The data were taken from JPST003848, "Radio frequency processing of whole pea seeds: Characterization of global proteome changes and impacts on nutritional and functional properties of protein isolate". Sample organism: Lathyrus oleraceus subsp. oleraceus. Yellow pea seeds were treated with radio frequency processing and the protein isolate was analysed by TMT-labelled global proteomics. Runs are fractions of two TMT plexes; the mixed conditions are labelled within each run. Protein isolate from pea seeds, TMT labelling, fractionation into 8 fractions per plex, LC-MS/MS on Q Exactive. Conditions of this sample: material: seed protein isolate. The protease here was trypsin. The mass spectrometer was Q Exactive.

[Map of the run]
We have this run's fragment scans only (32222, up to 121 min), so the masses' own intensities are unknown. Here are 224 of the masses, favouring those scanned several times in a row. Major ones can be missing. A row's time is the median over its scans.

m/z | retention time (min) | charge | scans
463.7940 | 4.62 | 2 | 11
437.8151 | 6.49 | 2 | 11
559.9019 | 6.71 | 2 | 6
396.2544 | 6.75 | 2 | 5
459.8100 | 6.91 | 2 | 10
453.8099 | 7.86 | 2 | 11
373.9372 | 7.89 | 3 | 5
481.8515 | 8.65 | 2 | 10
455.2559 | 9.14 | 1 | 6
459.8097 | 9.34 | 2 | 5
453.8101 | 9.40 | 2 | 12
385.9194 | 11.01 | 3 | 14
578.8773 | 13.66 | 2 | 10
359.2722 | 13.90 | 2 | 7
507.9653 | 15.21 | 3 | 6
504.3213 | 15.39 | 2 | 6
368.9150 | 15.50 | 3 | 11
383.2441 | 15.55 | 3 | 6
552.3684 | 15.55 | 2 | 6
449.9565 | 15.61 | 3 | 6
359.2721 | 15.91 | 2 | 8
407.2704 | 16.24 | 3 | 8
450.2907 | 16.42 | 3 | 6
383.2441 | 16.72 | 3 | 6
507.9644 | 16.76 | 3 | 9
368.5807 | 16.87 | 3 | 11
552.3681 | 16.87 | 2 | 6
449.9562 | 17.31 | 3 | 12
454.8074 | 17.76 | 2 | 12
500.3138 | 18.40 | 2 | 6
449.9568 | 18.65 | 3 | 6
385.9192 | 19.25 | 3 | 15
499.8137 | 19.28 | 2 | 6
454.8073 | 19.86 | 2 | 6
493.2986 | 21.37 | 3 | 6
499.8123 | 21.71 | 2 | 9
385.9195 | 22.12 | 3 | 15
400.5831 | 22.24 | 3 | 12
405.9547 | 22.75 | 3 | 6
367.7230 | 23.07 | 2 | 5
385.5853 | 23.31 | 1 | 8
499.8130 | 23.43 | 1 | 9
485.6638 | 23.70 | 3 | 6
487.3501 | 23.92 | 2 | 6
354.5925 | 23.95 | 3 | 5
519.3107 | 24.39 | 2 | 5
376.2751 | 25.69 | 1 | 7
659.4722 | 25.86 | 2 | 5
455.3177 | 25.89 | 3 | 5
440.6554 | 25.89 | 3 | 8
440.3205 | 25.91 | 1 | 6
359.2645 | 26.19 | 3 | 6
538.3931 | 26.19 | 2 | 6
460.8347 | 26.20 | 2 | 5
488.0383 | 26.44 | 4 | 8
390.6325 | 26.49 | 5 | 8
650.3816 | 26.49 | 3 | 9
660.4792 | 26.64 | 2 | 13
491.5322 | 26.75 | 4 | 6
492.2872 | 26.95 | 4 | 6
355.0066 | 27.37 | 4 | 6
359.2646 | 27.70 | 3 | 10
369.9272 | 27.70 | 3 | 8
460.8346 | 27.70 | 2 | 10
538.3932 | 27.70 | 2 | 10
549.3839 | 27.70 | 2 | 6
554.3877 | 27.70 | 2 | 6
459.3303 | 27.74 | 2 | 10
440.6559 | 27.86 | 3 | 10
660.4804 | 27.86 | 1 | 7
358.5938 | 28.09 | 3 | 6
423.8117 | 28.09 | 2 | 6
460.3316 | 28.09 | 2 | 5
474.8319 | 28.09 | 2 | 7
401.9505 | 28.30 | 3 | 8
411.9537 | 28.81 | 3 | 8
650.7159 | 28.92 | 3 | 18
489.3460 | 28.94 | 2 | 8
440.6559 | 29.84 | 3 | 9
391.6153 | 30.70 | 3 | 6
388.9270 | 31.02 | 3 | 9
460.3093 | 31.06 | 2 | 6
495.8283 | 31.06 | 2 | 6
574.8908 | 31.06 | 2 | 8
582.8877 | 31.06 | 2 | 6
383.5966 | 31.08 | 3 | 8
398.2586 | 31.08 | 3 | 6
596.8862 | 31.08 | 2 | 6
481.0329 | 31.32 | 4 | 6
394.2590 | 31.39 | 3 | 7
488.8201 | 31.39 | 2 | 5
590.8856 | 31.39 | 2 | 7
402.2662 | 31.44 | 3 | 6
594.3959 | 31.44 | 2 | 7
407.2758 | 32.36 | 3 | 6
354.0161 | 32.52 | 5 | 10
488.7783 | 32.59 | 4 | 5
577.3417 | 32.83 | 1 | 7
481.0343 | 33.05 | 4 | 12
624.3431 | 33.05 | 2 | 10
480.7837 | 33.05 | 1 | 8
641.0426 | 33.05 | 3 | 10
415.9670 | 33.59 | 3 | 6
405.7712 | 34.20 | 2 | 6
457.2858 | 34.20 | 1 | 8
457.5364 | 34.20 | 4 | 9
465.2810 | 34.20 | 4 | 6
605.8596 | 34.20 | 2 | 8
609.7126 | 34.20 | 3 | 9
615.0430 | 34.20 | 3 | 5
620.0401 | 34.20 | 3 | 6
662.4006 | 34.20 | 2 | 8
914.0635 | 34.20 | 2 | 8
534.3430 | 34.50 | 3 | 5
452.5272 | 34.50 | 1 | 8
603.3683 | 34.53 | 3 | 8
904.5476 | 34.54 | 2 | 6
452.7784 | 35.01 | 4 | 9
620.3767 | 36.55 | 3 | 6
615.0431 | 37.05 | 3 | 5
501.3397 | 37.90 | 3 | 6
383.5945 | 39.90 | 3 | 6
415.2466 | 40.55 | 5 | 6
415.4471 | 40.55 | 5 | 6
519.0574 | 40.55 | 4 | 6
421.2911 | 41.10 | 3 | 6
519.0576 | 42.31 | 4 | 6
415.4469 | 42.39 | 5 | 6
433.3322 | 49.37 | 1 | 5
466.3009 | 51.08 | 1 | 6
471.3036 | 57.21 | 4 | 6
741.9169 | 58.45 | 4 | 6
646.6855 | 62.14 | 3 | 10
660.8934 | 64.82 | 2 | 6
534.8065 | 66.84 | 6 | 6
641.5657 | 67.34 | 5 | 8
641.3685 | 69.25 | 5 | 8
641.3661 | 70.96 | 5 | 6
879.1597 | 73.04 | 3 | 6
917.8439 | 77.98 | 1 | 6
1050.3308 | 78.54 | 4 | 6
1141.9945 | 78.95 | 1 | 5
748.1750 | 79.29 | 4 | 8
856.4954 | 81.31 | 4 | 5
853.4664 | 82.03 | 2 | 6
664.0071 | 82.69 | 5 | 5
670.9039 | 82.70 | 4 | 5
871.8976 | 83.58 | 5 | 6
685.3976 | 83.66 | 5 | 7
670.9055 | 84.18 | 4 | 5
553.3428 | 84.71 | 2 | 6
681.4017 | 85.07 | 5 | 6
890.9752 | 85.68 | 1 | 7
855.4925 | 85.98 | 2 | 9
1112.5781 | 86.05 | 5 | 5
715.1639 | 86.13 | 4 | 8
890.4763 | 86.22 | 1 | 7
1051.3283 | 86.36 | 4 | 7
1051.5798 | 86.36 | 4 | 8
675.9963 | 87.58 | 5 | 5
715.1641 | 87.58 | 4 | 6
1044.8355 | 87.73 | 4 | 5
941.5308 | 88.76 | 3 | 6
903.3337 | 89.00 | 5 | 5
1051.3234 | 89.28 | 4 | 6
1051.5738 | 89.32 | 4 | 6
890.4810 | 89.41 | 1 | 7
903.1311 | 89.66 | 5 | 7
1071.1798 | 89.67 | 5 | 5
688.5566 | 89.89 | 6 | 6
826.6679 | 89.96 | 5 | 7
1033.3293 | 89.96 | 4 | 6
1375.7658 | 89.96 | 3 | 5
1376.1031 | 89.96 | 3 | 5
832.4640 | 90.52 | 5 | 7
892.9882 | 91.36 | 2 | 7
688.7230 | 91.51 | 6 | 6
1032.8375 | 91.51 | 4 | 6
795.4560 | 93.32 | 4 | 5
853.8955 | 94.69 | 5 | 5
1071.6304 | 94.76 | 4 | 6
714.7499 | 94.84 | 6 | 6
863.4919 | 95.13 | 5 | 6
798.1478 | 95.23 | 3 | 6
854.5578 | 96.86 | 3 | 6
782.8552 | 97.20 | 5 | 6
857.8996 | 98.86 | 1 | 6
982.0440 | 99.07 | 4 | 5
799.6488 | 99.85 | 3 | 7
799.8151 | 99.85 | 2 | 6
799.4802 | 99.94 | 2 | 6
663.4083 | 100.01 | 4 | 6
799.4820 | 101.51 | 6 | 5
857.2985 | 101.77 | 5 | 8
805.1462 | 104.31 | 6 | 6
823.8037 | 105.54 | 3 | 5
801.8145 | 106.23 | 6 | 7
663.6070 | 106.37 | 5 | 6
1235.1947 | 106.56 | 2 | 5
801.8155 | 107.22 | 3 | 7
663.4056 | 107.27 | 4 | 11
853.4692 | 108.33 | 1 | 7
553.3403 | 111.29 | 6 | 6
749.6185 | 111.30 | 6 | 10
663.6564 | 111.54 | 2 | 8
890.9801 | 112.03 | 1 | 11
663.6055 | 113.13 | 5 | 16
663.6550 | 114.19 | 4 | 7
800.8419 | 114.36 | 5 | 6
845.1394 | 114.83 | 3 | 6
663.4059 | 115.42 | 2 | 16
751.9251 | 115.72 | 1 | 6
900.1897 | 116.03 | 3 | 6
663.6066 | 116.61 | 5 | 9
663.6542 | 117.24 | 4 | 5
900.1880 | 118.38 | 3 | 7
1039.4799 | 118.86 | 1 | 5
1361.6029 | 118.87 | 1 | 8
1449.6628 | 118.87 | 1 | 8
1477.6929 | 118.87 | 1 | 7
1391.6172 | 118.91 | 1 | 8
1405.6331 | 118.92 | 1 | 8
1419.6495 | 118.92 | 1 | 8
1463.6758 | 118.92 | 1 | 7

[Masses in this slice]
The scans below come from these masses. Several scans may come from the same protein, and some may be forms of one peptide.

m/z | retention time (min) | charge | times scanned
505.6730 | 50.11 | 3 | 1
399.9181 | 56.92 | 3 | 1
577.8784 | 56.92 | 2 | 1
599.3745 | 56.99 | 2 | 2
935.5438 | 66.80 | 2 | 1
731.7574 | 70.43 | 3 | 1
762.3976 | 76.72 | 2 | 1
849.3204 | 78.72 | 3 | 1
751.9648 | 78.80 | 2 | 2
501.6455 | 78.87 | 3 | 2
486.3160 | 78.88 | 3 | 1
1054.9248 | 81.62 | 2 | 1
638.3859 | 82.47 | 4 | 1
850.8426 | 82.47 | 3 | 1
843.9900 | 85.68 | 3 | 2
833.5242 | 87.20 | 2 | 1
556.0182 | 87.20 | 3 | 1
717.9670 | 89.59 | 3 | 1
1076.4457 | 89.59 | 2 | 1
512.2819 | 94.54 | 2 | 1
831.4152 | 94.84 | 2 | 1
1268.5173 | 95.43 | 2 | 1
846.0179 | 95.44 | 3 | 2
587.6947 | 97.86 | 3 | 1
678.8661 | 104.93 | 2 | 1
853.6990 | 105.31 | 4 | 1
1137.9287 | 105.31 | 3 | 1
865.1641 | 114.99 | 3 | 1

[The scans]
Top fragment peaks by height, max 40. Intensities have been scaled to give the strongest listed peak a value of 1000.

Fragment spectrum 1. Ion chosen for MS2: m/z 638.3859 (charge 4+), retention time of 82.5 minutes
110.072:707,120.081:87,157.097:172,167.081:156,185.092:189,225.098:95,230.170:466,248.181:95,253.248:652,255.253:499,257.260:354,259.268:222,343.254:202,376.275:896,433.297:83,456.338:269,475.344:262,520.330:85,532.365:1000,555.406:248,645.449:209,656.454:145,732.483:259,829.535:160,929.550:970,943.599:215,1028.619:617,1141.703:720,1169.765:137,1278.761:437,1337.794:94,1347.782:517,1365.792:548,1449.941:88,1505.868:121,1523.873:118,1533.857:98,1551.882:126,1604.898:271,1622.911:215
Assigned peaks: 376.275 is y1 | 475.344 is y2 | 532.365 is y3 | 645.449 is y4 | 732.483 is y5 | 829.535 is y6 | 343.254 is b1 | 456.338 is b2 | 555.406 is b3 | 656.454 is b4 | 929.550 is b7 | 1028.619 is b8 | 1141.703 is b9 | 1278.761 is b10 | 1365.792 is b11 | 1551.882 is b12 | 1622.911 is b13 | 1505.868 is y12-NH3 | 1347.782 is b11-H2O | 1533.857 is b12-H2O | 1604.898 is b13-H2O | 1337.794 is a11 | 1523.873 is a12 | 157.097 is internal GV | 167.081 is internal PS-H2O | 185.092 is internal PS | 225.098 is internal HS | 110.072 is imm(H) | 230.170 is intact tag
Interpretation: [TMT6plex]-IIVTSADVLHSWAVPSLGVK[TMT6plex]
Conf.: confident, 99%
Source protein: Cytochrome c oxidase subunit 2 (COX2, Q00809)

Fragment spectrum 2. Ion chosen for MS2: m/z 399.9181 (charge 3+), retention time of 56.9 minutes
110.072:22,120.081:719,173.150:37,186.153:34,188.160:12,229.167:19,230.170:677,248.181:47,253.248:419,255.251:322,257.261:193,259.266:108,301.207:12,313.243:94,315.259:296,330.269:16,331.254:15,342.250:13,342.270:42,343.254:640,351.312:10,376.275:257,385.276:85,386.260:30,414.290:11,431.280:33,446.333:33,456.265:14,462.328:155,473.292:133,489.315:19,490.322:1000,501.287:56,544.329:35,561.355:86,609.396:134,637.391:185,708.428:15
Assigned peaks: 376.275 is y1 | 490.322 is y3 | 637.391 is y4 | 561.355 is b3 | 708.428 is b4 | 473.292 is y3-NH3 | 120.081 is imm(F) | 230.170 is intact tag
Interpretation: [TMT6plex]-FALFGGK[TMT6plex]
Conf.: leaning, 70%
Source protein: Uncharacterized protein (KIW84_031164, A0A9D5AUW9), if the peptide is right

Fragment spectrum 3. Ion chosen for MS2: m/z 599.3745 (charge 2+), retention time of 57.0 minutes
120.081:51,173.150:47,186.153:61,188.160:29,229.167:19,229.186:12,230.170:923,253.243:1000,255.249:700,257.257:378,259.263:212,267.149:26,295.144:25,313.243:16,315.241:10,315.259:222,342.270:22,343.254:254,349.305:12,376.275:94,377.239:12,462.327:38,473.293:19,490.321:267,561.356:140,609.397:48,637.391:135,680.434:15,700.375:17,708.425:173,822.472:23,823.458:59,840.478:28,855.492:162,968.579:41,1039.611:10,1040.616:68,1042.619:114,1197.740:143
Assigned peaks: 376.275 is y1 | 490.321 is y3 | 637.391 is y4 | 377.239 is b1 | 561.356 is b3 | 708.425 is b4 | 822.472 is b6 | 473.293 is y3-NH3 | 680.434 is a4 | 1197.740 is precursor | 120.081 is imm(F) | 230.170 is intact tag
Interpretation: [TMT6plex]-FALFGGK[TMT6plex]
Conf.: fairly confident, 85%
Source protein: Uncharacterized protein (KIW84_031164, A0A9D5AUW9)

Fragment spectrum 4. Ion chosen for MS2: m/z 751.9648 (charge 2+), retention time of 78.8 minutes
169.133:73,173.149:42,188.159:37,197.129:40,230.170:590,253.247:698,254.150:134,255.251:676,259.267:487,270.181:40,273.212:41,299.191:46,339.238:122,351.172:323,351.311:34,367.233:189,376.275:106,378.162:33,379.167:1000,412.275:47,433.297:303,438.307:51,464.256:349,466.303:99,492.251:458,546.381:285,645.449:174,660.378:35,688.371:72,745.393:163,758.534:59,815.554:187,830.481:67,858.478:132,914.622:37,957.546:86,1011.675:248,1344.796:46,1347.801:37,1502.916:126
Assigned peaks: 376.275 is y1 | 433.297 is y2 | 546.381 is y3 | 645.449 is y4 | 758.534 is y5 | 815.554 is y6 | 914.622 is y7 | 1011.675 is y8 | 379.167 is b1 | 492.251 is b2 | 688.371 is b4 | 745.393 is b5 | 858.478 is b6 | 957.546 is b7 | 351.172 is a1 | 464.256 is a2 | 660.378 is a4 | 830.481 is a6 | 1502.916 is precursor | 169.133 is internal PV-CO | 197.129 is internal PV | 254.150 is internal PVG | 270.181 is internal VGL | 367.233 is internal IPVG | 466.303 is internal PVGLV | 230.170 is intact tag
Interpretation: [+229.1629]-C[+45.9877]IPVGLVIGK[+229.1629]
Conf.: fairly confident, 90%
Source protein: a variant or close relative of Albumin-1 D (P62929)

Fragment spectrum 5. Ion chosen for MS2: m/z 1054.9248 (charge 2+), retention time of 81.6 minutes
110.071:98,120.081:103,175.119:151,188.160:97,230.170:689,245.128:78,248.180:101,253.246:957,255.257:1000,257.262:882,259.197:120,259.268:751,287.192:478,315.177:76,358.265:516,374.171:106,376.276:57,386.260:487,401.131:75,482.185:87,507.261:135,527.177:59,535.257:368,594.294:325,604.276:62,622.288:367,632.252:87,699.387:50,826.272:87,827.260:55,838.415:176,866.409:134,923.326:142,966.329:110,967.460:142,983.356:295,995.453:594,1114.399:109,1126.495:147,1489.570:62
Assigned peaks: 175.119 is y1 | 482.185 is y4 | 983.356 is y9 | 1114.399 is y10 | 287.192 is b1 | 386.260 is b2 | 535.257 is b3 | 622.288 is b4 | 866.409 is b6 | 995.453 is b7 | 1126.495 is b8 | 966.329 is y9-NH3 | 604.276 is b4-H2O | 259.197 is a1 | 358.265 is a2 | 507.261 is a3 | 594.294 is a4 | 838.415 is a6 | 967.460 is a7 | 245.128 is internal PF | 374.171 is internal PFE | 401.131 is internal PPC[+45.9877]G | 120.081 is imm(F) | 230.170 is intact tag
Interpretation: [+229.1629]-GVC[+45.9877]SPFEMPPC[+45.9877]GTSAC[+45.9877]R
Conf.: fairly confident, 90%
Source protein: Albumin-1 D (P62929)

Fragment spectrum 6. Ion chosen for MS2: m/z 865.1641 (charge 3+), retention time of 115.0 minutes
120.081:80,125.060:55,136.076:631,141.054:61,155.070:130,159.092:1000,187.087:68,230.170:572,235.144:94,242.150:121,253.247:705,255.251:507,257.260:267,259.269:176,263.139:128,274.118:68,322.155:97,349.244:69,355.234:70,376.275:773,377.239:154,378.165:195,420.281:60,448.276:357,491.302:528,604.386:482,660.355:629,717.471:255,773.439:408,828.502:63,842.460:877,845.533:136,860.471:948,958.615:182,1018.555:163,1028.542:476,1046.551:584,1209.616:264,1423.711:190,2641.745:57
Assigned peaks: 376.275 is y1 | 491.302 is y2 | 604.386 is y3 | 717.471 is y4 | 845.533 is y5 | 958.615 is y6 | 377.239 is b1 | 448.276 is b2 | 660.355 is b4 | 773.439 is b5 | 860.471 is b6 | 1046.551 is b7 | 1209.616 is b8 | 1423.711 is b10 | 828.502 is y5-NH3 | 842.460 is b6-H2O | 1028.542 is b7-H2O | 349.244 is a1 | 420.281 is a2 | 1018.555 is a7 | 235.144 is internal YV-CO | 242.150 is internal LQ | 263.139 is internal YV | 274.118 is internal SW | 355.234 is internal ILQ | 378.165 is internal YVD | 120.081 is imm(F) | 136.076 is imm(Y) | 159.092 is imm(W) | 230.170 is intact tag
Interpretation: [TMT6plex]-FAPDLSWYVDVILQLIDK[TMT6plex]
Conf.: confident, 99%
Source protein: AP-2 complex subunit alpha (KIW84_057146, A0A9D5AM43)

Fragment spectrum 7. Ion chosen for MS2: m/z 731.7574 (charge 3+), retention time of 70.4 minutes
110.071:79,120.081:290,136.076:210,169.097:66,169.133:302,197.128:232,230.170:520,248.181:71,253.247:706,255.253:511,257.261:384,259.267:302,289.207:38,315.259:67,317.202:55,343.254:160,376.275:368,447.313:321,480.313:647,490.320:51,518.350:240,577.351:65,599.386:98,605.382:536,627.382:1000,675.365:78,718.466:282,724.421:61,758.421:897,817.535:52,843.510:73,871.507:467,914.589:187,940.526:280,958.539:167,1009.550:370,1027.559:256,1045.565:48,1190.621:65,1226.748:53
Assigned peaks: 376.275 is y1 | 447.313 is y2 | 518.350 is y3 | 605.382 is y4 | 718.466 is y5 | 817.535 is y6 | 914.589 is y7 | 343.254 is b1 | 480.313 is b2 | 627.382 is b3 | 758.421 is b4 | 871.507 is b5 | 958.539 is b6 | 1045.565 is b7 | 940.526 is b6-H2O | 1027.559 is b7-H2O | 1190.621 is b8-H2O | 315.259 is a1 | 599.386 is a3 | 843.510 is a5 | 169.097 is internal AP | 169.133 is internal PV-CO | 197.128 is internal PV | 110.071 is imm(H) | 120.081 is imm(F) | 136.076 is imm(Y) | 230.170 is intact tag
Interpretation: [TMT6plex]-IHFMLSSYAPVISAAK[TMT6plex]
Conf.: confident, 99%
Source protein: Tubulin alpha chain (KIW84_071837, A0A9D4VJQ6)

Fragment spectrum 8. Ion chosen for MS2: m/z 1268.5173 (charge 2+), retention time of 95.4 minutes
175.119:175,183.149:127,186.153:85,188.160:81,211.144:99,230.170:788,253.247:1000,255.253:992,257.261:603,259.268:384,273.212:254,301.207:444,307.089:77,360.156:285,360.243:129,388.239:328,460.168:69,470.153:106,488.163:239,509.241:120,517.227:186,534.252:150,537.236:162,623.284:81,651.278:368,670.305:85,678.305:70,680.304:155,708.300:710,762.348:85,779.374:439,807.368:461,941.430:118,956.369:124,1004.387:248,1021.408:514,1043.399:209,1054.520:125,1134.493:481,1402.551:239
Assigned peaks: 175.119 is y1 | 534.252 is y4 | 678.305 is y6 | 1021.408 is y9 | 1134.493 is y10 | 301.207 is b1 | 388.239 is b2 | 537.236 is b3 | 651.278 is b4 | 708.300 is b5 | 807.368 is b6 | 956.369 is b7 | 1043.399 is b8 | 1402.551 is b11 | 307.089 is y2-NH3 | 517.227 is y4-NH3 | 1004.387 is y9-NH3 | 273.212 is a1 | 360.243 is a2 | 509.241 is a3 | 623.284 is a4 | 680.304 is a5 | 779.374 is a6 | 183.149 is internal IP-CO | 211.144 is internal IP | 360.156 is internal PFD | 488.163 is internal PPC[+45.9877]GS | 230.170 is intact tag
Interpretation: [+229.1629]-ASC[+45.9877]NGVC[+45.9877]SPFDIPPC[+45.9877]GSPLC[+45.9877]R
Conf.: fairly confident, 90%
Source protein: a variant or close relative of Albumin-1 D (P62929)

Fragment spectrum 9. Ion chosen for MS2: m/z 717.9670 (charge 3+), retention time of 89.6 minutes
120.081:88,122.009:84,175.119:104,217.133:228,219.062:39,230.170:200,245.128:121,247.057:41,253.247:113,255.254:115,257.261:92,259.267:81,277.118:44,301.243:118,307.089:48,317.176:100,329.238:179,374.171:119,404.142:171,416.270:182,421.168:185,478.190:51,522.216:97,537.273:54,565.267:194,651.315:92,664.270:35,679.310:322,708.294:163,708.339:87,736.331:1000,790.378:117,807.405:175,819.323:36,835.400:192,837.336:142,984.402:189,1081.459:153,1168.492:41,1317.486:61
Assigned peaks: 175.119 is y1 | 421.168 is y3 | 522.216 is y4 | 708.294 is y5 | 837.336 is y6 | 1081.459 is y8 | 1317.486 is y10 | 329.238 is b1 | 416.270 is b2 | 565.267 is b3 | 679.310 is b4 | 736.331 is b5 | 835.400 is b6 | 984.402 is b7 | 1168.492 is b9 | 307.089 is y2-NH3 | 404.142 is y3-NH3 | 819.323 is y6-H2O | 301.243 is a1 | 537.273 is a3 | 651.315 is a4 | 708.339 is a5 | 807.405 is a6 | 217.133 is internal PF-CO | 219.062 is internal PC[+45.9877]-CO | 245.128 is internal PF | 247.057 is internal PC[+45.9877] | 277.118 is internal FE | 374.171 is internal PFE | 120.081 is imm(F) | 230.170 is intact tag
Interpretation: [+229.1629]-VSC[+45.9877]NGVC[+45.9877]SPFEWTPC[+45.9877]R
Conf.: fairly confident, 90%
Source protein: a variant or close relative of Albumin-1 D (P62929)

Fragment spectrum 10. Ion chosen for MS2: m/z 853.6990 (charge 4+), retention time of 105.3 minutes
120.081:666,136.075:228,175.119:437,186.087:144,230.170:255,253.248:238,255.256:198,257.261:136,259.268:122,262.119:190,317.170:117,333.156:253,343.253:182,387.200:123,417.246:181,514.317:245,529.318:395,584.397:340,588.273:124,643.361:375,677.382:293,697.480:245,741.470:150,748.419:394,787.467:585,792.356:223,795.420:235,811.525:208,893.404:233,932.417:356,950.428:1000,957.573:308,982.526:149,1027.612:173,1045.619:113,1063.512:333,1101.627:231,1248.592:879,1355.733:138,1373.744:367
Assigned peaks: 175.119 is y1 | 417.246 is y3 | 787.467 is y7 | 957.573 is y9 | 1101.627 is y11 | 1373.744 is y15 | 343.253 is b1 | 529.318 is b3 | 643.361 is b4 | 792.356 is b5 | 893.404 is b6 | 950.428 is b7 | 1063.512 is b8 | 1248.592 is b10 | 1355.733 is y15-H2O | 932.417 is b7-H2O | 186.087 is internal QG | 262.119 is internal FN | 333.156 is internal QGF | 120.081 is imm(F) | 230.170 is intact tag
Interpretation: [+229.1629]-LADNC[+45.9877]TGLQGFLVFNAVGGGTGSGLGSLLLER
Conf.: fairly confident, 90%
Source protein: Tubulin alpha chain (KIW84_071837, A0A9D4VJQ6)
Probably mixed in: [TMT6plex]-LGLALNFSVFYYEILNSPDR (3+), giving 387.200 is y3 | 584.397 is b4 | 588.273 is y5 | 697.480 is b5 | 811.525 is b6 | 1045.619 is b8

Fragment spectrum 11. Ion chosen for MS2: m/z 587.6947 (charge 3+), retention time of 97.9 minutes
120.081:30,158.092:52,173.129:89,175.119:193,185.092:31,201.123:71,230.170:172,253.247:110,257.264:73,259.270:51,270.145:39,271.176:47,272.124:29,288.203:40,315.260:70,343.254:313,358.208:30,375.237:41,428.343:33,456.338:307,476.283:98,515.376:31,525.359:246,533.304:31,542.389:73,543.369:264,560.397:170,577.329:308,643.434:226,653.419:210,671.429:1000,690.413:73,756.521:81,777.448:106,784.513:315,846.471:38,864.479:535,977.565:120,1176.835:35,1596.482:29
Assigned peaks: 175.119 is y1 | 288.203 is y2 | 375.237 is y3 | 476.283 is y4 | 577.329 is y5 | 690.413 is y6 | 777.448 is y7 | 864.479 is y8 | 977.565 is y9 | 343.254 is b1 | 456.338 is b2 | 543.369 is b3 | 671.429 is b4 | 784.513 is b5 | 158.092 is y1-NH3 | 271.176 is y2-NH3 | 358.208 is y3-NH3 | 846.471 is y8-H2O | 525.359 is b3-H2O | 653.419 is b4-H2O | 315.260 is a1 | 428.343 is a2 | 515.376 is a3 | 643.434 is a4 | 756.521 is a5 | 173.129 is internal IS-CO | 201.123 is internal IS | 230.170 is intact tag
Interpretation: [TMT6plex]-LISQIISSLTTSLR
Conf.: confident, 99%
Source protein: Tubulin alpha chain (KIW84_071837, A0A9D4VJQ6)

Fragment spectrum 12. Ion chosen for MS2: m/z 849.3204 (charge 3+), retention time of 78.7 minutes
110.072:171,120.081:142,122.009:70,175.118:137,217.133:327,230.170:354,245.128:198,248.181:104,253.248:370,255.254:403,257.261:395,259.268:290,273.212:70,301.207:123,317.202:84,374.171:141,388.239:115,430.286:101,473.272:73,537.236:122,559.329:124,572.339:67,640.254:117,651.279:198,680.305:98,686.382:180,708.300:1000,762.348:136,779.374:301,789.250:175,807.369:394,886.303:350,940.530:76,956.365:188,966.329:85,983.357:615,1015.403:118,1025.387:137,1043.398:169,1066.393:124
Assigned peaks: 175.118 is y1 | 640.254 is y6 | 789.250 is y7 | 886.303 is y8 | 983.357 is y9 | 301.207 is b1 | 388.239 is b2 | 537.236 is b3 | 651.279 is b4 | 708.300 is b5 | 807.369 is b6 | 956.365 is b7 | 1043.398 is b8 | 966.329 is y9-NH3 | 1066.393 is y10-CH4SO | 1025.387 is b8-H2O | 273.212 is a1 | 680.305 is a5 | 779.374 is a6 | 1015.403 is a8 | 217.133 is internal PF-CO | 245.128 is internal PF | 374.171 is internal PFE | 120.081 is imm(F) | 230.170 is intact tag
Interpretation: [+229.1629]-ASC[+45.9877]NGVC[+45.9877]SPFEM[+15.9949]PPC[+45.9877]GTSAC[+45.9877]R
Conf.: leaning, 80%
Alternative assignments: [+229.1629]-ASC[+45.9877]NGVC[+45.9877]SP[+15.9949]FEMPPC[+45.9877]GTSAC[+45.9877]R (doubtful, 10%)
Source protein: Albumin-1 D (P62929)

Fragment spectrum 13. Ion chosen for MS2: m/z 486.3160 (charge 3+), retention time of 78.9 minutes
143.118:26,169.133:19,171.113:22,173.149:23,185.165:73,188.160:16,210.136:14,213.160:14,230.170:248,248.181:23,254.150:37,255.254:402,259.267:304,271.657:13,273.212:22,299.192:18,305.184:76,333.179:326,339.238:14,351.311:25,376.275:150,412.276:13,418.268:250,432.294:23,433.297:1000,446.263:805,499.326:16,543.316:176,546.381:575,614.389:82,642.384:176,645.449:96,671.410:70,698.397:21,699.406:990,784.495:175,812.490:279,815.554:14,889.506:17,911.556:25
Against scan 4, this peptide measures about 45.99 Da lighter. Shared peaks include that scan's y1, y2, y3, y4 and y6. Moved by the same mass: scan 4's b1 to 333.179, b2 to 446.263, b4 to 642.384, b5 to 699.406, b6 to 812.490.
Assigned peaks: 376.275 is y1 | 433.297 is y2 | 546.381 is y3 | 645.449 is y4 | 815.554 is y6 | 333.179 is b1 | 446.263 is b2 | 543.316 is b3 | 642.384 is b4 | 699.406 is b5 | 812.490 is b6 | 911.556 is b7 | 305.184 is a1 | 418.268 is a2 | 614.389 is a4 | 671.410 is a5 | 784.495 is a6 | 143.118 is internal GL-CO | 171.113 is internal GL | 185.165 is internal LV-CO | 213.160 is internal LV | 254.150 is internal PVG | 230.170 is intact tag
Interpretation: [+229.1629]-CIPVGLVIGK[+229.1629]
Conf.: fairly confident, 90%
Source protein: a variant or close relative of Albumin-1 D (P62929)

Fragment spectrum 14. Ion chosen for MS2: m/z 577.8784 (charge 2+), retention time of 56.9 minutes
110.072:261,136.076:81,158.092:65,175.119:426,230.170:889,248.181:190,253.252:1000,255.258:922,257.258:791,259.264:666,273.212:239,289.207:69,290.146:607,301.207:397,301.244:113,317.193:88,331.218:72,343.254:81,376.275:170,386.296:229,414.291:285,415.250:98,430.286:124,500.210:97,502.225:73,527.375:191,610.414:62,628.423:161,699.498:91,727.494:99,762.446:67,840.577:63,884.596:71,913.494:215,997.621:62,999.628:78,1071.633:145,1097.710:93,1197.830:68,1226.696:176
Assigned peaks: 175.119 is y1 | 158.092 is y1-NH3 | 301.244 is a1 | 230.170 is intact tag
Interpretation: [TMT6plex]-VAAVLSIPR
Conf.: doubtful, 35%
Alternative assignments: [TMT6plex]-LARLPSIR (doubtful, 10%)
Source protein: RBR-type E3 ubiquitin transferase (KIW84_057956, A0A9D4X4K3), if the peptide is right

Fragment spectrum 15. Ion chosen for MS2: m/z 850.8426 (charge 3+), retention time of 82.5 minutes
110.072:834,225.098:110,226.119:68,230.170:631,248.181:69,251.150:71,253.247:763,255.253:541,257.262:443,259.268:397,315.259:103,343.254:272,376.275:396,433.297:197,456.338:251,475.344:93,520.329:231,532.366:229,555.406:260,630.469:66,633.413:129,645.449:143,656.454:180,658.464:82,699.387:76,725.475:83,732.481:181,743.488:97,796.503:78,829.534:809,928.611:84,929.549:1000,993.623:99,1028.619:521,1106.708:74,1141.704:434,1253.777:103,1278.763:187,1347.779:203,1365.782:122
Same neutral mass as scan 1, in a different charge state and at about the same time. Shared peaks include that scan's b10, b11, y1, y2, y3, y4, y5 and y6.
Assigned peaks: 376.275 is y1 | 475.344 is y2 | 532.366 is y3 | 645.449 is y4 | 732.481 is y5 | 829.534 is y6 | 928.611 is y7 | 343.254 is b1 | 456.338 is b2 | 555.406 is b3 | 656.454 is b4 | 743.488 is b5 | 929.549 is b7 | 1028.619 is b8 | 1141.704 is b9 | 1278.763 is b10 | 1365.782 is b11 | 725.475 is b5-H2O | 1347.779 is b11-H2O | 315.259 is a1 | 225.098 is internal HS | 251.150 is internal LH | 110.072 is imm(H) | 230.170 is intact tag
Interpretation: [TMT6plex]-IIVTSADVLHSWAVPSLGVK[TMT6plex]
Conf.: confident, 99%
Source protein: Cytochrome c oxidase subunit 2 (COX2, Q00809)

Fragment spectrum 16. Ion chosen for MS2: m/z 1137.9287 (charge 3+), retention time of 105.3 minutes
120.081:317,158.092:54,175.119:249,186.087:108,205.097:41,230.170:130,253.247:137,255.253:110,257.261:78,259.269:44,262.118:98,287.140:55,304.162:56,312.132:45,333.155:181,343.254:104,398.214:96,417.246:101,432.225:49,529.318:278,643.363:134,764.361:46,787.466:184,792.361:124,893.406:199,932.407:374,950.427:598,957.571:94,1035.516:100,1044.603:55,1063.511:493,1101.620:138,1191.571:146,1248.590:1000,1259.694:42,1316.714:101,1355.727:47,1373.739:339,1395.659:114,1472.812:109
Same neutral mass as scan 10, in a different charge state and at about the same time. Shared peaks include scan 10's b8, b10, y1, y3, y7, y9, y11 and y15.
Assigned peaks: 175.119 is y1 | 304.162 is y2 | 417.246 is y3 | 787.466 is y7 | 957.571 is y9 | 1044.603 is y10 | 1101.620 is y11 | 1259.694 is y13 | 1316.714 is y14 | 1373.739 is y15 | 1472.812 is y16 | 343.254 is b1 | 529.318 is b3 | 643.363 is b4 | 792.361 is b5 | 893.406 is b6 | 950.427 is b7 | 1063.511 is b8 | 1191.571 is b9 | 1248.590 is b10 | 1395.659 is b11 | 158.092 is y1-NH3 | 1355.727 is y15-H2O | 764.361 is a5 | 1035.516 is a8 | 186.087 is internal QG | 205.097 is internal GF | 262.118 is internal FN | 333.155 is internal QGF | 432.225 is internal VFNA | 120.081 is imm(F) | 230.170 is intact tag
Interpretation: [+229.1629]-LADNC[+45.9877]TGLQGFLVFNAVGGGTGSGLGSLLLER
Conf.: fairly confident, 90%
Source protein: Tubulin alpha chain (KIW84_071837, A0A9D4VJQ6)

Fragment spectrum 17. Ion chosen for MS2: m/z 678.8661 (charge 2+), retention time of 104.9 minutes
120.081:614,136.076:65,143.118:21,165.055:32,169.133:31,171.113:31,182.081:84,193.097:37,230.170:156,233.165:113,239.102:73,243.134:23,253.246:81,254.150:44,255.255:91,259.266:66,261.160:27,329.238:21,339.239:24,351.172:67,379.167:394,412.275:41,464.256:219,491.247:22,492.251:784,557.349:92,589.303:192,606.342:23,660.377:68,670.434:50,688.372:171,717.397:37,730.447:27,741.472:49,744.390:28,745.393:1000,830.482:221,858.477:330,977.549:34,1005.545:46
Assigned peaks: 182.081 is y1 | 239.102 is y2 | 379.167 is b1 | 492.251 is b2 | 589.303 is b3 | 688.372 is b4 | 745.393 is b5 | 858.477 is b6 | 1005.545 is b7 | 351.172 is a1 | 464.256 is a2 | 660.377 is a4 | 717.397 is a5 | 830.482 is a6 | 977.549 is a7 | 143.118 is internal GL-CO | 171.113 is internal GL | 233.165 is internal LF-CO | 254.150 is internal PVG | 261.160 is internal LF | 120.081 is imm(F) | 136.076 is imm(Y) | 230.170 is intact tag
Interpretation: [+229.1629]-C[+45.9877]IPVGLFIGY
Conf.: fairly confident, 90%
Source protein: Albumin-1 D (P62929)

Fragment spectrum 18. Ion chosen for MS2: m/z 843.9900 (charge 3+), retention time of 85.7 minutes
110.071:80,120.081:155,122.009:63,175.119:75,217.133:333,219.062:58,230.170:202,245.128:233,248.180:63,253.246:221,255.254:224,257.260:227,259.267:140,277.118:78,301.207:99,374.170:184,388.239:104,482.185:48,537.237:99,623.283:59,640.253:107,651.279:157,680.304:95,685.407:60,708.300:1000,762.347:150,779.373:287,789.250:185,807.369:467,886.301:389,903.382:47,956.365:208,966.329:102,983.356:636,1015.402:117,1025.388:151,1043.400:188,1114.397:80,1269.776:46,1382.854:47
Against scan 5, the neutral mass is about 421.11 Da heavier. The peaks in common include scan 5's y1, y4, y9 and y10. Moved by the same mass: that scan's b1 to 708.300 (b5 here), b2 to 807.369 (b6 here), b3 to 956.365 (b7 here), b4 to 1043.400 (b8 here).
Assigned peaks: 175.119 is y1 | 482.185 is y4 | 640.253 is y6 | 789.250 is y7 | 886.301 is y8 | 983.356 is y9 | 1114.397 is y10 | 301.207 is b1 | 388.239 is b2 | 537.237 is b3 | 651.279 is b4 | 708.300 is b5 | 807.369 is b6 | 956.365 is b7 | 1043.400 is b8 | 966.329 is y9-NH3 | 1025.388 is b8-H2O | 623.283 is a4 | 680.304 is a5 | 779.373 is a6 | 1015.402 is a8 | 217.133 is internal PF-CO | 245.128 is internal PF | 277.118 is internal FE | 374.170 is internal PFE | 120.081 is imm(F) | 230.170 is intact tag
Interpretation: [+229.1629]-ASC[+45.9877]NGVC[+45.9877]SPFEMPPC[+45.9877]GTSAC[+45.9877]R
Conf.: fairly confident, 90%
Source protein: Albumin-1 D (P62929)

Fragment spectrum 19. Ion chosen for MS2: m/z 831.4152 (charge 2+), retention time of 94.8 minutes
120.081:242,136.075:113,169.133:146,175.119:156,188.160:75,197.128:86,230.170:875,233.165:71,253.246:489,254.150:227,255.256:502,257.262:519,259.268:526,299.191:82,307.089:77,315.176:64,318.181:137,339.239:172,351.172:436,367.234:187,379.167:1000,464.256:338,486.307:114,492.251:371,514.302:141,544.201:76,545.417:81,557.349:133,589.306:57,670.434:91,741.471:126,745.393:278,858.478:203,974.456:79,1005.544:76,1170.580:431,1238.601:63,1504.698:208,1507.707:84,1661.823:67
Compared with scan 17, this peptide measures about 305.10 Da heavier. Recurring here: scan 17's b1, b2, b3, b5, b6 and b7. Moved by the same mass: scan 17's y2 to 544.201 (y4 here).
Assigned peaks: 175.119 is y1 | 544.201 is y4 | 974.456 is y8 | 1170.580 is y10 | 379.167 is b1 | 492.251 is b2 | 589.306 is b3 | 745.393 is b5 | 858.478 is b6 | 1005.544 is b7 | 307.089 is y2-NH3 | 351.172 is a1 | 464.256 is a2 | 1661.823 is precursor | 169.133 is internal PV-CO | 197.128 is internal PV | 254.150 is internal PVG | 318.181 is internal GLF | 367.234 is internal IPVG | 514.302 is internal PVGLF | 120.081 is imm(F) | 136.075 is imm(Y) | 230.170 is intact tag
Interpretation: [+229.1629]-C[+45.9877]IPVGLFIGYC[+45.9877]R
Conf.: fairly confident, 90%
Source protein: Albumin-1 D (P62929)

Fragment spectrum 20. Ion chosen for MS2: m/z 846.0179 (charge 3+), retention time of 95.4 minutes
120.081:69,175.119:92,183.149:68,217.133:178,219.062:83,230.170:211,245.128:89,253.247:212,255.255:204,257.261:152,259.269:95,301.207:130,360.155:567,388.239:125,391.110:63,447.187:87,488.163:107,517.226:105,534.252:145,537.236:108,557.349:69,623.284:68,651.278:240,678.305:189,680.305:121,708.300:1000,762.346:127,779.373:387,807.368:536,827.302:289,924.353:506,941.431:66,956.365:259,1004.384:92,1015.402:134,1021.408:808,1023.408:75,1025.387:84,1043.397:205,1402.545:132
The same neutral mass as scan 8, at another charge and at about the same time. Recurring here: scan 8's b6, b7, b8, b11, y1, y4, y6 and y9.
Assigned peaks: 175.119 is y1 | 534.252 is y4 | 678.305 is y6 | 827.302 is y7 | 924.353 is y8 | 1021.408 is y9 | 301.207 is b1 | 388.239 is b2 | 537.236 is b3 | 651.278 is b4 | 708.300 is b5 | 807.368 is b6 | 956.365 is b7 | 1043.397 is b8 | 1402.545 is b11 | 517.226 is y4-NH3 | 1004.384 is y9-NH3 | 1025.387 is b8-H2O | 623.284 is a4 | 680.305 is a5 | 779.373 is a6 | 1015.402 is a8 | 217.133 is internal PF-CO | 245.128 is internal PF | 360.155 is internal PFD | 391.110 is internal PC[+45.9877]GS | 447.187 is internal SPFD | 488.163 is internal PPC[+45.9877]GS | 120.081 is imm(F) | 230.170 is intact tag
Interpretation: [+229.1629]-ASC[+45.9877]NGVC[+45.9877]SPFDIPPC[+45.9877]GSPLC[+45.9877]R
Conf.: fairly confident, 90%
Source protein: a variant or close relative of Albumin-1 D (P62929)

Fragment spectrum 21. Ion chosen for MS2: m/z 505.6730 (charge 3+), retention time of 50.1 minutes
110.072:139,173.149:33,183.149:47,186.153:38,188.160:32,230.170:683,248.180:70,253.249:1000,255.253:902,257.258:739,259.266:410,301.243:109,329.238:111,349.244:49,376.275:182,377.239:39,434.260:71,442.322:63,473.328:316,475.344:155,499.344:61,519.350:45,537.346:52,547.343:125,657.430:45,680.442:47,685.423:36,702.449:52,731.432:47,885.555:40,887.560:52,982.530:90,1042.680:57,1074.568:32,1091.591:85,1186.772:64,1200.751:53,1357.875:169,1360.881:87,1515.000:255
Assigned peaks: 376.275 is y1 | 473.328 is y2 | 537.346 is y5^2 | 1186.772 is y6 | 329.238 is b1 | 442.322 is b2 | 499.344 is b3 | 685.423 is b4 | 1042.680 is b5 | 301.243 is a1 | 657.430 is a4 | 1515.000 is precursor | 230.170 is intact tag
Interpretation: [TMT6plex]-VLGWK[TMT6plex]PK[TMT6plex]
Conf.: confident, 99%
Source protein: GDP-mannose 4,6-dehydratase (KIW84_024501, A0A9D4YLQ8)

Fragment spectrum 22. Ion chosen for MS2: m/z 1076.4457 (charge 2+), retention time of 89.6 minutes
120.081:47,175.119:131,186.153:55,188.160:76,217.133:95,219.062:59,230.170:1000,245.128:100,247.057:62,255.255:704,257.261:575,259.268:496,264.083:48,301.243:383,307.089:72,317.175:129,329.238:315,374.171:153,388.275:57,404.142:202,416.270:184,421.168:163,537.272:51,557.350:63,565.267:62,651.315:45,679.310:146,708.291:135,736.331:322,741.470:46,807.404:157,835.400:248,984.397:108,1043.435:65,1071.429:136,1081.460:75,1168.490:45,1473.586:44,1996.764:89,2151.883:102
The same neutral mass as scan 9, in a different charge state and at about the same time. Recurring here: scan 9's b5, b6, b7, b9, y1, y3, y5 and y8.
Assigned peaks: 175.119 is y1 | 421.168 is y3 | 708.291 is y5 | 1081.460 is y8 | 1473.586 is y12 | 329.238 is b1 | 416.270 is b2 | 565.267 is b3 | 679.310 is b4 | 736.331 is b5 | 835.400 is b6 | 984.397 is b7 | 1071.429 is b8 | 1168.490 is b9 | 307.089 is y2-NH3 | 404.142 is y3-NH3 | 301.243 is a1 | 388.275 is a2 | 537.272 is a3 | 651.315 is a4 | 807.404 is a6 | 1043.435 is a8 | 2151.883 is precursor | 217.133 is internal PF-CO | 219.062 is internal PC[+45.9877]-CO | 245.128 is internal PF | 247.057 is internal PC[+45.9877] | 374.171 is internal PFE | 120.081 is imm(F) | 230.170 is intact tag
Interpretation: [+229.1629]-VSC[+45.9877]NGVC[+45.9877]SPFEWTPC[+45.9877]R
Conf.: fairly confident, 90%
Source protein: a variant or close relative of Albumin-1 D (P62929)

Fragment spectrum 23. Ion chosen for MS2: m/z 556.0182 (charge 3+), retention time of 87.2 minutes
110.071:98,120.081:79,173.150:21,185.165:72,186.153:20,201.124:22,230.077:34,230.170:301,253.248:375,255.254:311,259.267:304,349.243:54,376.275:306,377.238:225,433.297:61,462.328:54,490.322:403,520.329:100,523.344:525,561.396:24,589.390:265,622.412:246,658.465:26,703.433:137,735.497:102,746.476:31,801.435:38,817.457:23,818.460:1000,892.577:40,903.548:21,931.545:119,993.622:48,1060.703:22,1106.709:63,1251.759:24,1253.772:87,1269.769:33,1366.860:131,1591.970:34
Assigned peaks: 376.275 is y1 | 523.344 is y2 | 622.412 is y3 | 735.497 is y4 | 377.238 is b1 | 490.322 is b2 | 589.390 is b3 | 703.433 is b4 | 818.460 is b5 | 931.545 is b6 | 801.435 is b5-NH3 | 349.243 is a1 | 462.328 is a2 | 561.396 is a3 | 903.548 is a6 | 230.077 is internal ND | 120.081 is imm(F) | 230.170 is intact tag
Interpretation: [TMT6plex]-FLVNDILVFK[TMT6plex]
Conf.: confident, 99%
Source protein: Phytocyanin domain-containing protein (KIW84_044265, A0A9D4XKN2)

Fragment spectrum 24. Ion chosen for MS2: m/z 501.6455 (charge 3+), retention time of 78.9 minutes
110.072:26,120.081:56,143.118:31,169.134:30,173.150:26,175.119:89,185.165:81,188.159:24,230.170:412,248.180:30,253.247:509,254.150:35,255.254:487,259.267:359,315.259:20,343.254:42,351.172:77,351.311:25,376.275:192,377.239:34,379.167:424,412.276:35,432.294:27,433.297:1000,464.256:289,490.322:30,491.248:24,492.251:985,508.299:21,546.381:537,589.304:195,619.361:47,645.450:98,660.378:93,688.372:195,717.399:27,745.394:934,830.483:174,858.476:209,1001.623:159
Same neutral mass as scan 4, at another charge and at about the same time. The peaks in common include scan 4's b2, b4, b5, b6, y1, y2, y3 and y4.
Assigned peaks: 376.275 is y1 | 433.297 is y2 | 546.381 is y3 | 645.450 is y4 | 379.167 is b1 | 492.251 is b2 | 589.304 is b3 | 688.372 is b4 | 745.394 is b5 | 858.476 is b6 | 351.172 is a1 | 464.256 is a2 | 660.378 is a4 | 717.399 is a5 | 830.483 is a6 | 254.150 is internal PVG | 230.170 is intact tag
Interpretation: [+229.1629]-C[+45.9877]IPVGLVIGK[+229.1629]
Conf.: fairly confident, 90%
Source protein: a variant or close relative of Albumin-1 D (P62929)

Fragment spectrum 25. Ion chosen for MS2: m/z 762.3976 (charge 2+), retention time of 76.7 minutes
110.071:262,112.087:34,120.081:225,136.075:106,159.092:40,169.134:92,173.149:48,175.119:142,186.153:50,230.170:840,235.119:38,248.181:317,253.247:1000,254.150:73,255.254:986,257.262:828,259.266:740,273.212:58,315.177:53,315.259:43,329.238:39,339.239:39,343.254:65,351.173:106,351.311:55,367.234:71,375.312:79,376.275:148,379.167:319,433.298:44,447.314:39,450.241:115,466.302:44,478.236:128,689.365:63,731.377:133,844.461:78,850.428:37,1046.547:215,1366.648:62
Assigned peaks: 175.119 is y1 | 850.428 is y8 | 1046.547 is y10 | 379.167 is b1 | 478.236 is b2 | 731.377 is b5 | 844.461 is b6 | 351.173 is a1 | 450.241 is a2 | 112.087 is imm(R-NH3) | 230.170 is intact tag
Interpretation: [+229.1629]-C[+45.9877]VPVGLVVGTC[+45.9877]R
Conf.: leaning, 65%
Source protein: a variant or close relative of Albumin-1 D (P62929), if the peptide is right

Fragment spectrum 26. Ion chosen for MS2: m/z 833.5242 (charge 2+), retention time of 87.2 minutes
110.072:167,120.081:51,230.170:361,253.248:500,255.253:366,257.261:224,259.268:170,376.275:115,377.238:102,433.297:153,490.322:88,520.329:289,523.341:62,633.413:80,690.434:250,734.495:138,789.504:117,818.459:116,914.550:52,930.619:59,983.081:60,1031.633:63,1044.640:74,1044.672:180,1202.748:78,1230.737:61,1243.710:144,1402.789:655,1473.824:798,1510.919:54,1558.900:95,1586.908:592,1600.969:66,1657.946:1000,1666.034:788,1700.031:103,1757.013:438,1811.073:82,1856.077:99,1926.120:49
The same neutral mass as scan 23, in a different charge state and at about the same time. The peaks in common include scan 23's b1, b2, b5, y1 and y2.
Assigned peaks: 376.275 is y1 | 523.341 is y2 | 377.238 is b1 | 490.322 is b2 | 818.459 is b5 | 1666.034 is precursor | 120.081 is imm(F) | 230.170 is intact tag
Interpretation: [TMT6plex]-FLVNDILVFK[TMT6plex]
Conf.: fairly confident, 90%
Source protein: Phytocyanin domain-containing protein (KIW84_044265, A0A9D4XKN2)
Probably mixed in: [TMT6plex]-FK[TMT6plex]PVNWGDALAVVAEAAHQVK[TMT6plex]PDEIVGISGK[TMT6plex] (5+), giving 433.297 is y2 | 520.329 is y3 | 633.413 is y4 | 690.434 is y5 | 734.495 is b2 | 789.504 is y6 | 930.619 is b4 | 1031.633 is y8 | 1230.737 is b6 | 1243.710 is y10 | 1402.789 is b8 | 1473.824 is b9 | 1586.908 is b10 | 1600.969 is y11 | 1657.946 is b11 | 1700.031 is y12 | 1757.013 is b12 | 1856.077 is b13

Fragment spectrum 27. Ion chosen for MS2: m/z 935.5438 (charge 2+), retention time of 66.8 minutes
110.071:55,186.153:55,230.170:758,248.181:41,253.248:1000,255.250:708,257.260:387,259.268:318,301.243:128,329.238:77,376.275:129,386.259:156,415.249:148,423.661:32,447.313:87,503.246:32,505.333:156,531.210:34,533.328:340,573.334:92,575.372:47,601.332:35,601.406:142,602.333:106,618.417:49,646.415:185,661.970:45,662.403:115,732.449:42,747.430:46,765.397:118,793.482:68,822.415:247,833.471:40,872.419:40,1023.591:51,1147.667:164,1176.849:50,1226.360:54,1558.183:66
Assigned peaks: 376.275 is y1 | 447.313 is y2 | 575.372 is y3 | 662.403 is y4 | 329.238 is b1 | 386.259 is b2 | 533.328 is b3 | 646.415 is b4 | 793.482 is b5 | 301.243 is a1 | 505.333 is a3 | 618.417 is a4 | 230.170 is intact tag
Interpretation: [TMT6plex]-VGFIFTQSVSQAK[TMT6plex]
Conf.: confident, 99%
Source protein: MPN domain-containing protein (KIW84_031081, A0A9D4XU24)

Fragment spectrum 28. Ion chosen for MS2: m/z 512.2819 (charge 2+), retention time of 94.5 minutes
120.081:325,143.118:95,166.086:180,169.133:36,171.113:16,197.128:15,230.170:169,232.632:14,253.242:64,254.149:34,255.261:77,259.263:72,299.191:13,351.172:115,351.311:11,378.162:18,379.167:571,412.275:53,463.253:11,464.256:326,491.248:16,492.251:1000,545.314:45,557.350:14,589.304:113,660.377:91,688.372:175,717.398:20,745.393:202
Compared with scan 17, this peptide measures about 333.17 Da lighter. Recurring here: that scan's b1, b2, b3, b4 and b5.
Assigned peaks: 166.086 is y1 | 379.167 is b1 | 492.251 is b2 | 589.304 is b3 | 688.372 is b4 | 745.393 is b5 | 351.172 is a1 | 464.256 is a2 | 660.377 is a4 | 717.398 is a5 | 143.118 is internal GL-CO | 169.133 is internal PV-CO | 171.113 is internal GL | 197.128 is internal PV | 254.149 is internal PVG | 120.081 is imm(F) | 230.170 is intact tag
Interpretation: [+229.1629]-C[+45.9877]IPVGLF
Conf.: fairly confident, 85%
Source protein: Albumin-1 D (P62929)

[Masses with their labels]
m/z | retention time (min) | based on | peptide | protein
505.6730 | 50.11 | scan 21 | [TMT6plex]-VLGWK[TMT6plex]PK[TMT6plex] | GDP-mannose 4,6-dehydratase (A0A9D4YLQ8)
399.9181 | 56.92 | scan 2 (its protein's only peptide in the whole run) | [TMT6plex]-FALFGGK[TMT6plex] (uncertain) | Uncharacterized protein (A0A9D5AUW9), if the peptide is right (rests on one peptide)
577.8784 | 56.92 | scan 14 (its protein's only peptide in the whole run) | [TMT6plex]-VAAVLSIPR (only a guess) | RBR-type E3 ubiquitin transferase (A0A9D4X4K3), if the peptide is right (rests on one peptide)
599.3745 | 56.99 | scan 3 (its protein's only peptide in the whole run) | [TMT6plex]-FALFGGK[TMT6plex] | Uncharacterized protein (A0A9D5AUW9) (rests on one peptide)
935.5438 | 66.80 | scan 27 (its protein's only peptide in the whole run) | [TMT6plex]-VGFIFTQSVSQAK[TMT6plex] | MPN domain-containing protein (A0A9D4XU24) (rests on one peptide)
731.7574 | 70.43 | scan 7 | [TMT6plex]-IHFMLSSYAPVISAAK[TMT6plex] | Tubulin alpha chain (A0A9D4VJQ6)
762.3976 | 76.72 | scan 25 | [+229.1629]-C[+45.9877]VPVGLVVGTC[+45.9877]R (uncertain) | a variant or close relative of Albumin-1 D (P62929), if the peptide is right
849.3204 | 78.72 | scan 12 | [+229.1629]-ASC[+45.9877]NGVC[+45.9877]SPFEM[+15.9949]PPC[+45.9877]GTSAC[+45.9877]R (site uncertain) | Albumin-1 D (P62929)
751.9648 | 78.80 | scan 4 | [+229.1629]-C[+45.9877]IPVGLVIGK[+229.1629] | a variant or close relative of Albumin-1 D (P62929)
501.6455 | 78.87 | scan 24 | [+229.1629]-C[+45.9877]IPVGLVIGK[+229.1629] | a variant or close relative of Albumin-1 D (P62929)
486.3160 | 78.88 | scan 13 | [+229.1629]-CIPVGLVIGK[+229.1629] | a variant or close relative of Albumin-1 D (P62929)
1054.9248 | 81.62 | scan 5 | [+229.1629]-GVC[+45.9877]SPFEMPPC[+45.9877]GTSAC[+45.9877]R | Albumin-1 D (P62929)
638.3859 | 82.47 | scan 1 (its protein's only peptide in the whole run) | [TMT6plex]-IIVTSADVLHSWAVPSLGVK[TMT6plex] | COX2 (rests on one peptide)
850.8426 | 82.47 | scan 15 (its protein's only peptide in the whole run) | [TMT6plex]-IIVTSADVLHSWAVPSLGVK[TMT6plex] | COX2 (rests on one peptide)
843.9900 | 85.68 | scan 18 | [+229.1629]-ASC[+45.9877]NGVC[+45.9877]SPFEMPPC[+45.9877]GTSAC[+45.9877]R | Albumin-1 D (P62929)
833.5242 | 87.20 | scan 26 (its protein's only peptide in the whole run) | [TMT6plex]-FLVNDILVFK[TMT6plex] | Phytocyanin domain-containing protein (A0A9D4XKN2) (rests on one peptide)
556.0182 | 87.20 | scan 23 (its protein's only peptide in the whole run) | [TMT6plex]-FLVNDILVFK[TMT6plex] | Phytocyanin domain-containing protein (A0A9D4XKN2) (rests on one peptide)
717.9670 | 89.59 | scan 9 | [+229.1629]-VSC[+45.9877]NGVC[+45.9877]SPFEWTPC[+45.9877]R | a variant or close relative of Albumin-1 D (P62929)
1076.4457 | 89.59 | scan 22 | [+229.1629]-VSC[+45.9877]NGVC[+45.9877]SPFEWTPC[+45.9877]R | a variant or close relative of Albumin-1 D (P62929)
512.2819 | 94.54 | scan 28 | [+229.1629]-C[+45.9877]IPVGLF | Albumin-1 D (P62929)
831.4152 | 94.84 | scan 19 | [+229.1629]-C[+45.9877]IPVGLFIGYC[+45.9877]R | Albumin-1 D (P62929)
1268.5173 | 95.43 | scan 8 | [+229.1629]-ASC[+45.9877]NGVC[+45.9877]SPFDIPPC[+45.9877]GSPLC[+45.9877]R | a variant or close relative of Albumin-1 D (P62929)
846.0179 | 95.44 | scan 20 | [+229.1629]-ASC[+45.9877]NGVC[+45.9877]SPFDIPPC[+45.9877]GSPLC[+45.9877]R | a variant or close relative of Albumin-1 D (P62929)
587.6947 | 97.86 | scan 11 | [TMT6plex]-LISQIISSLTTSLR | Tubulin alpha chain (A0A9D4VJQ6)
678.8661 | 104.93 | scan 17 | [+229.1629]-C[+45.9877]IPVGLFIGY | Albumin-1 D (P62929)
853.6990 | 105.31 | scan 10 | [+229.1629]-LADNC[+45.9877]TGLQGFLVFNAVGGGTGSGLGSLLLER | Tubulin alpha chain (A0A9D4VJQ6)
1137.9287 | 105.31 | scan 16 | [+229.1629]-LADNC[+45.9877]TGLQGFLVFNAVGGGTGSGLGSLLLER | Tubulin alpha chain (A0A9D4VJQ6)
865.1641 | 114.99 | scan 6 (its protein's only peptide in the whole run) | [TMT6plex]-FAPDLSWYVDVILQLIDK[TMT6plex] | AP-2 complex subunit alpha (A0A9D5AM43) (rests on one peptide)

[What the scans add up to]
- Scans 4, 5, 8, 9, 12, 13, 17, 18, 19, 20, 22, 24 and 28: 8 peptides of Albumin-1 D (P62929) or of its close relatives. Scan 25 may belong here too.
- Scans 7, 10, 11 and 16: 3 peptides of Tubulin alpha chain (KIW84_071837, A0A9D4VJQ6). These scans cover residues 183-214, 288-301 and 323-338 of its 507 residues.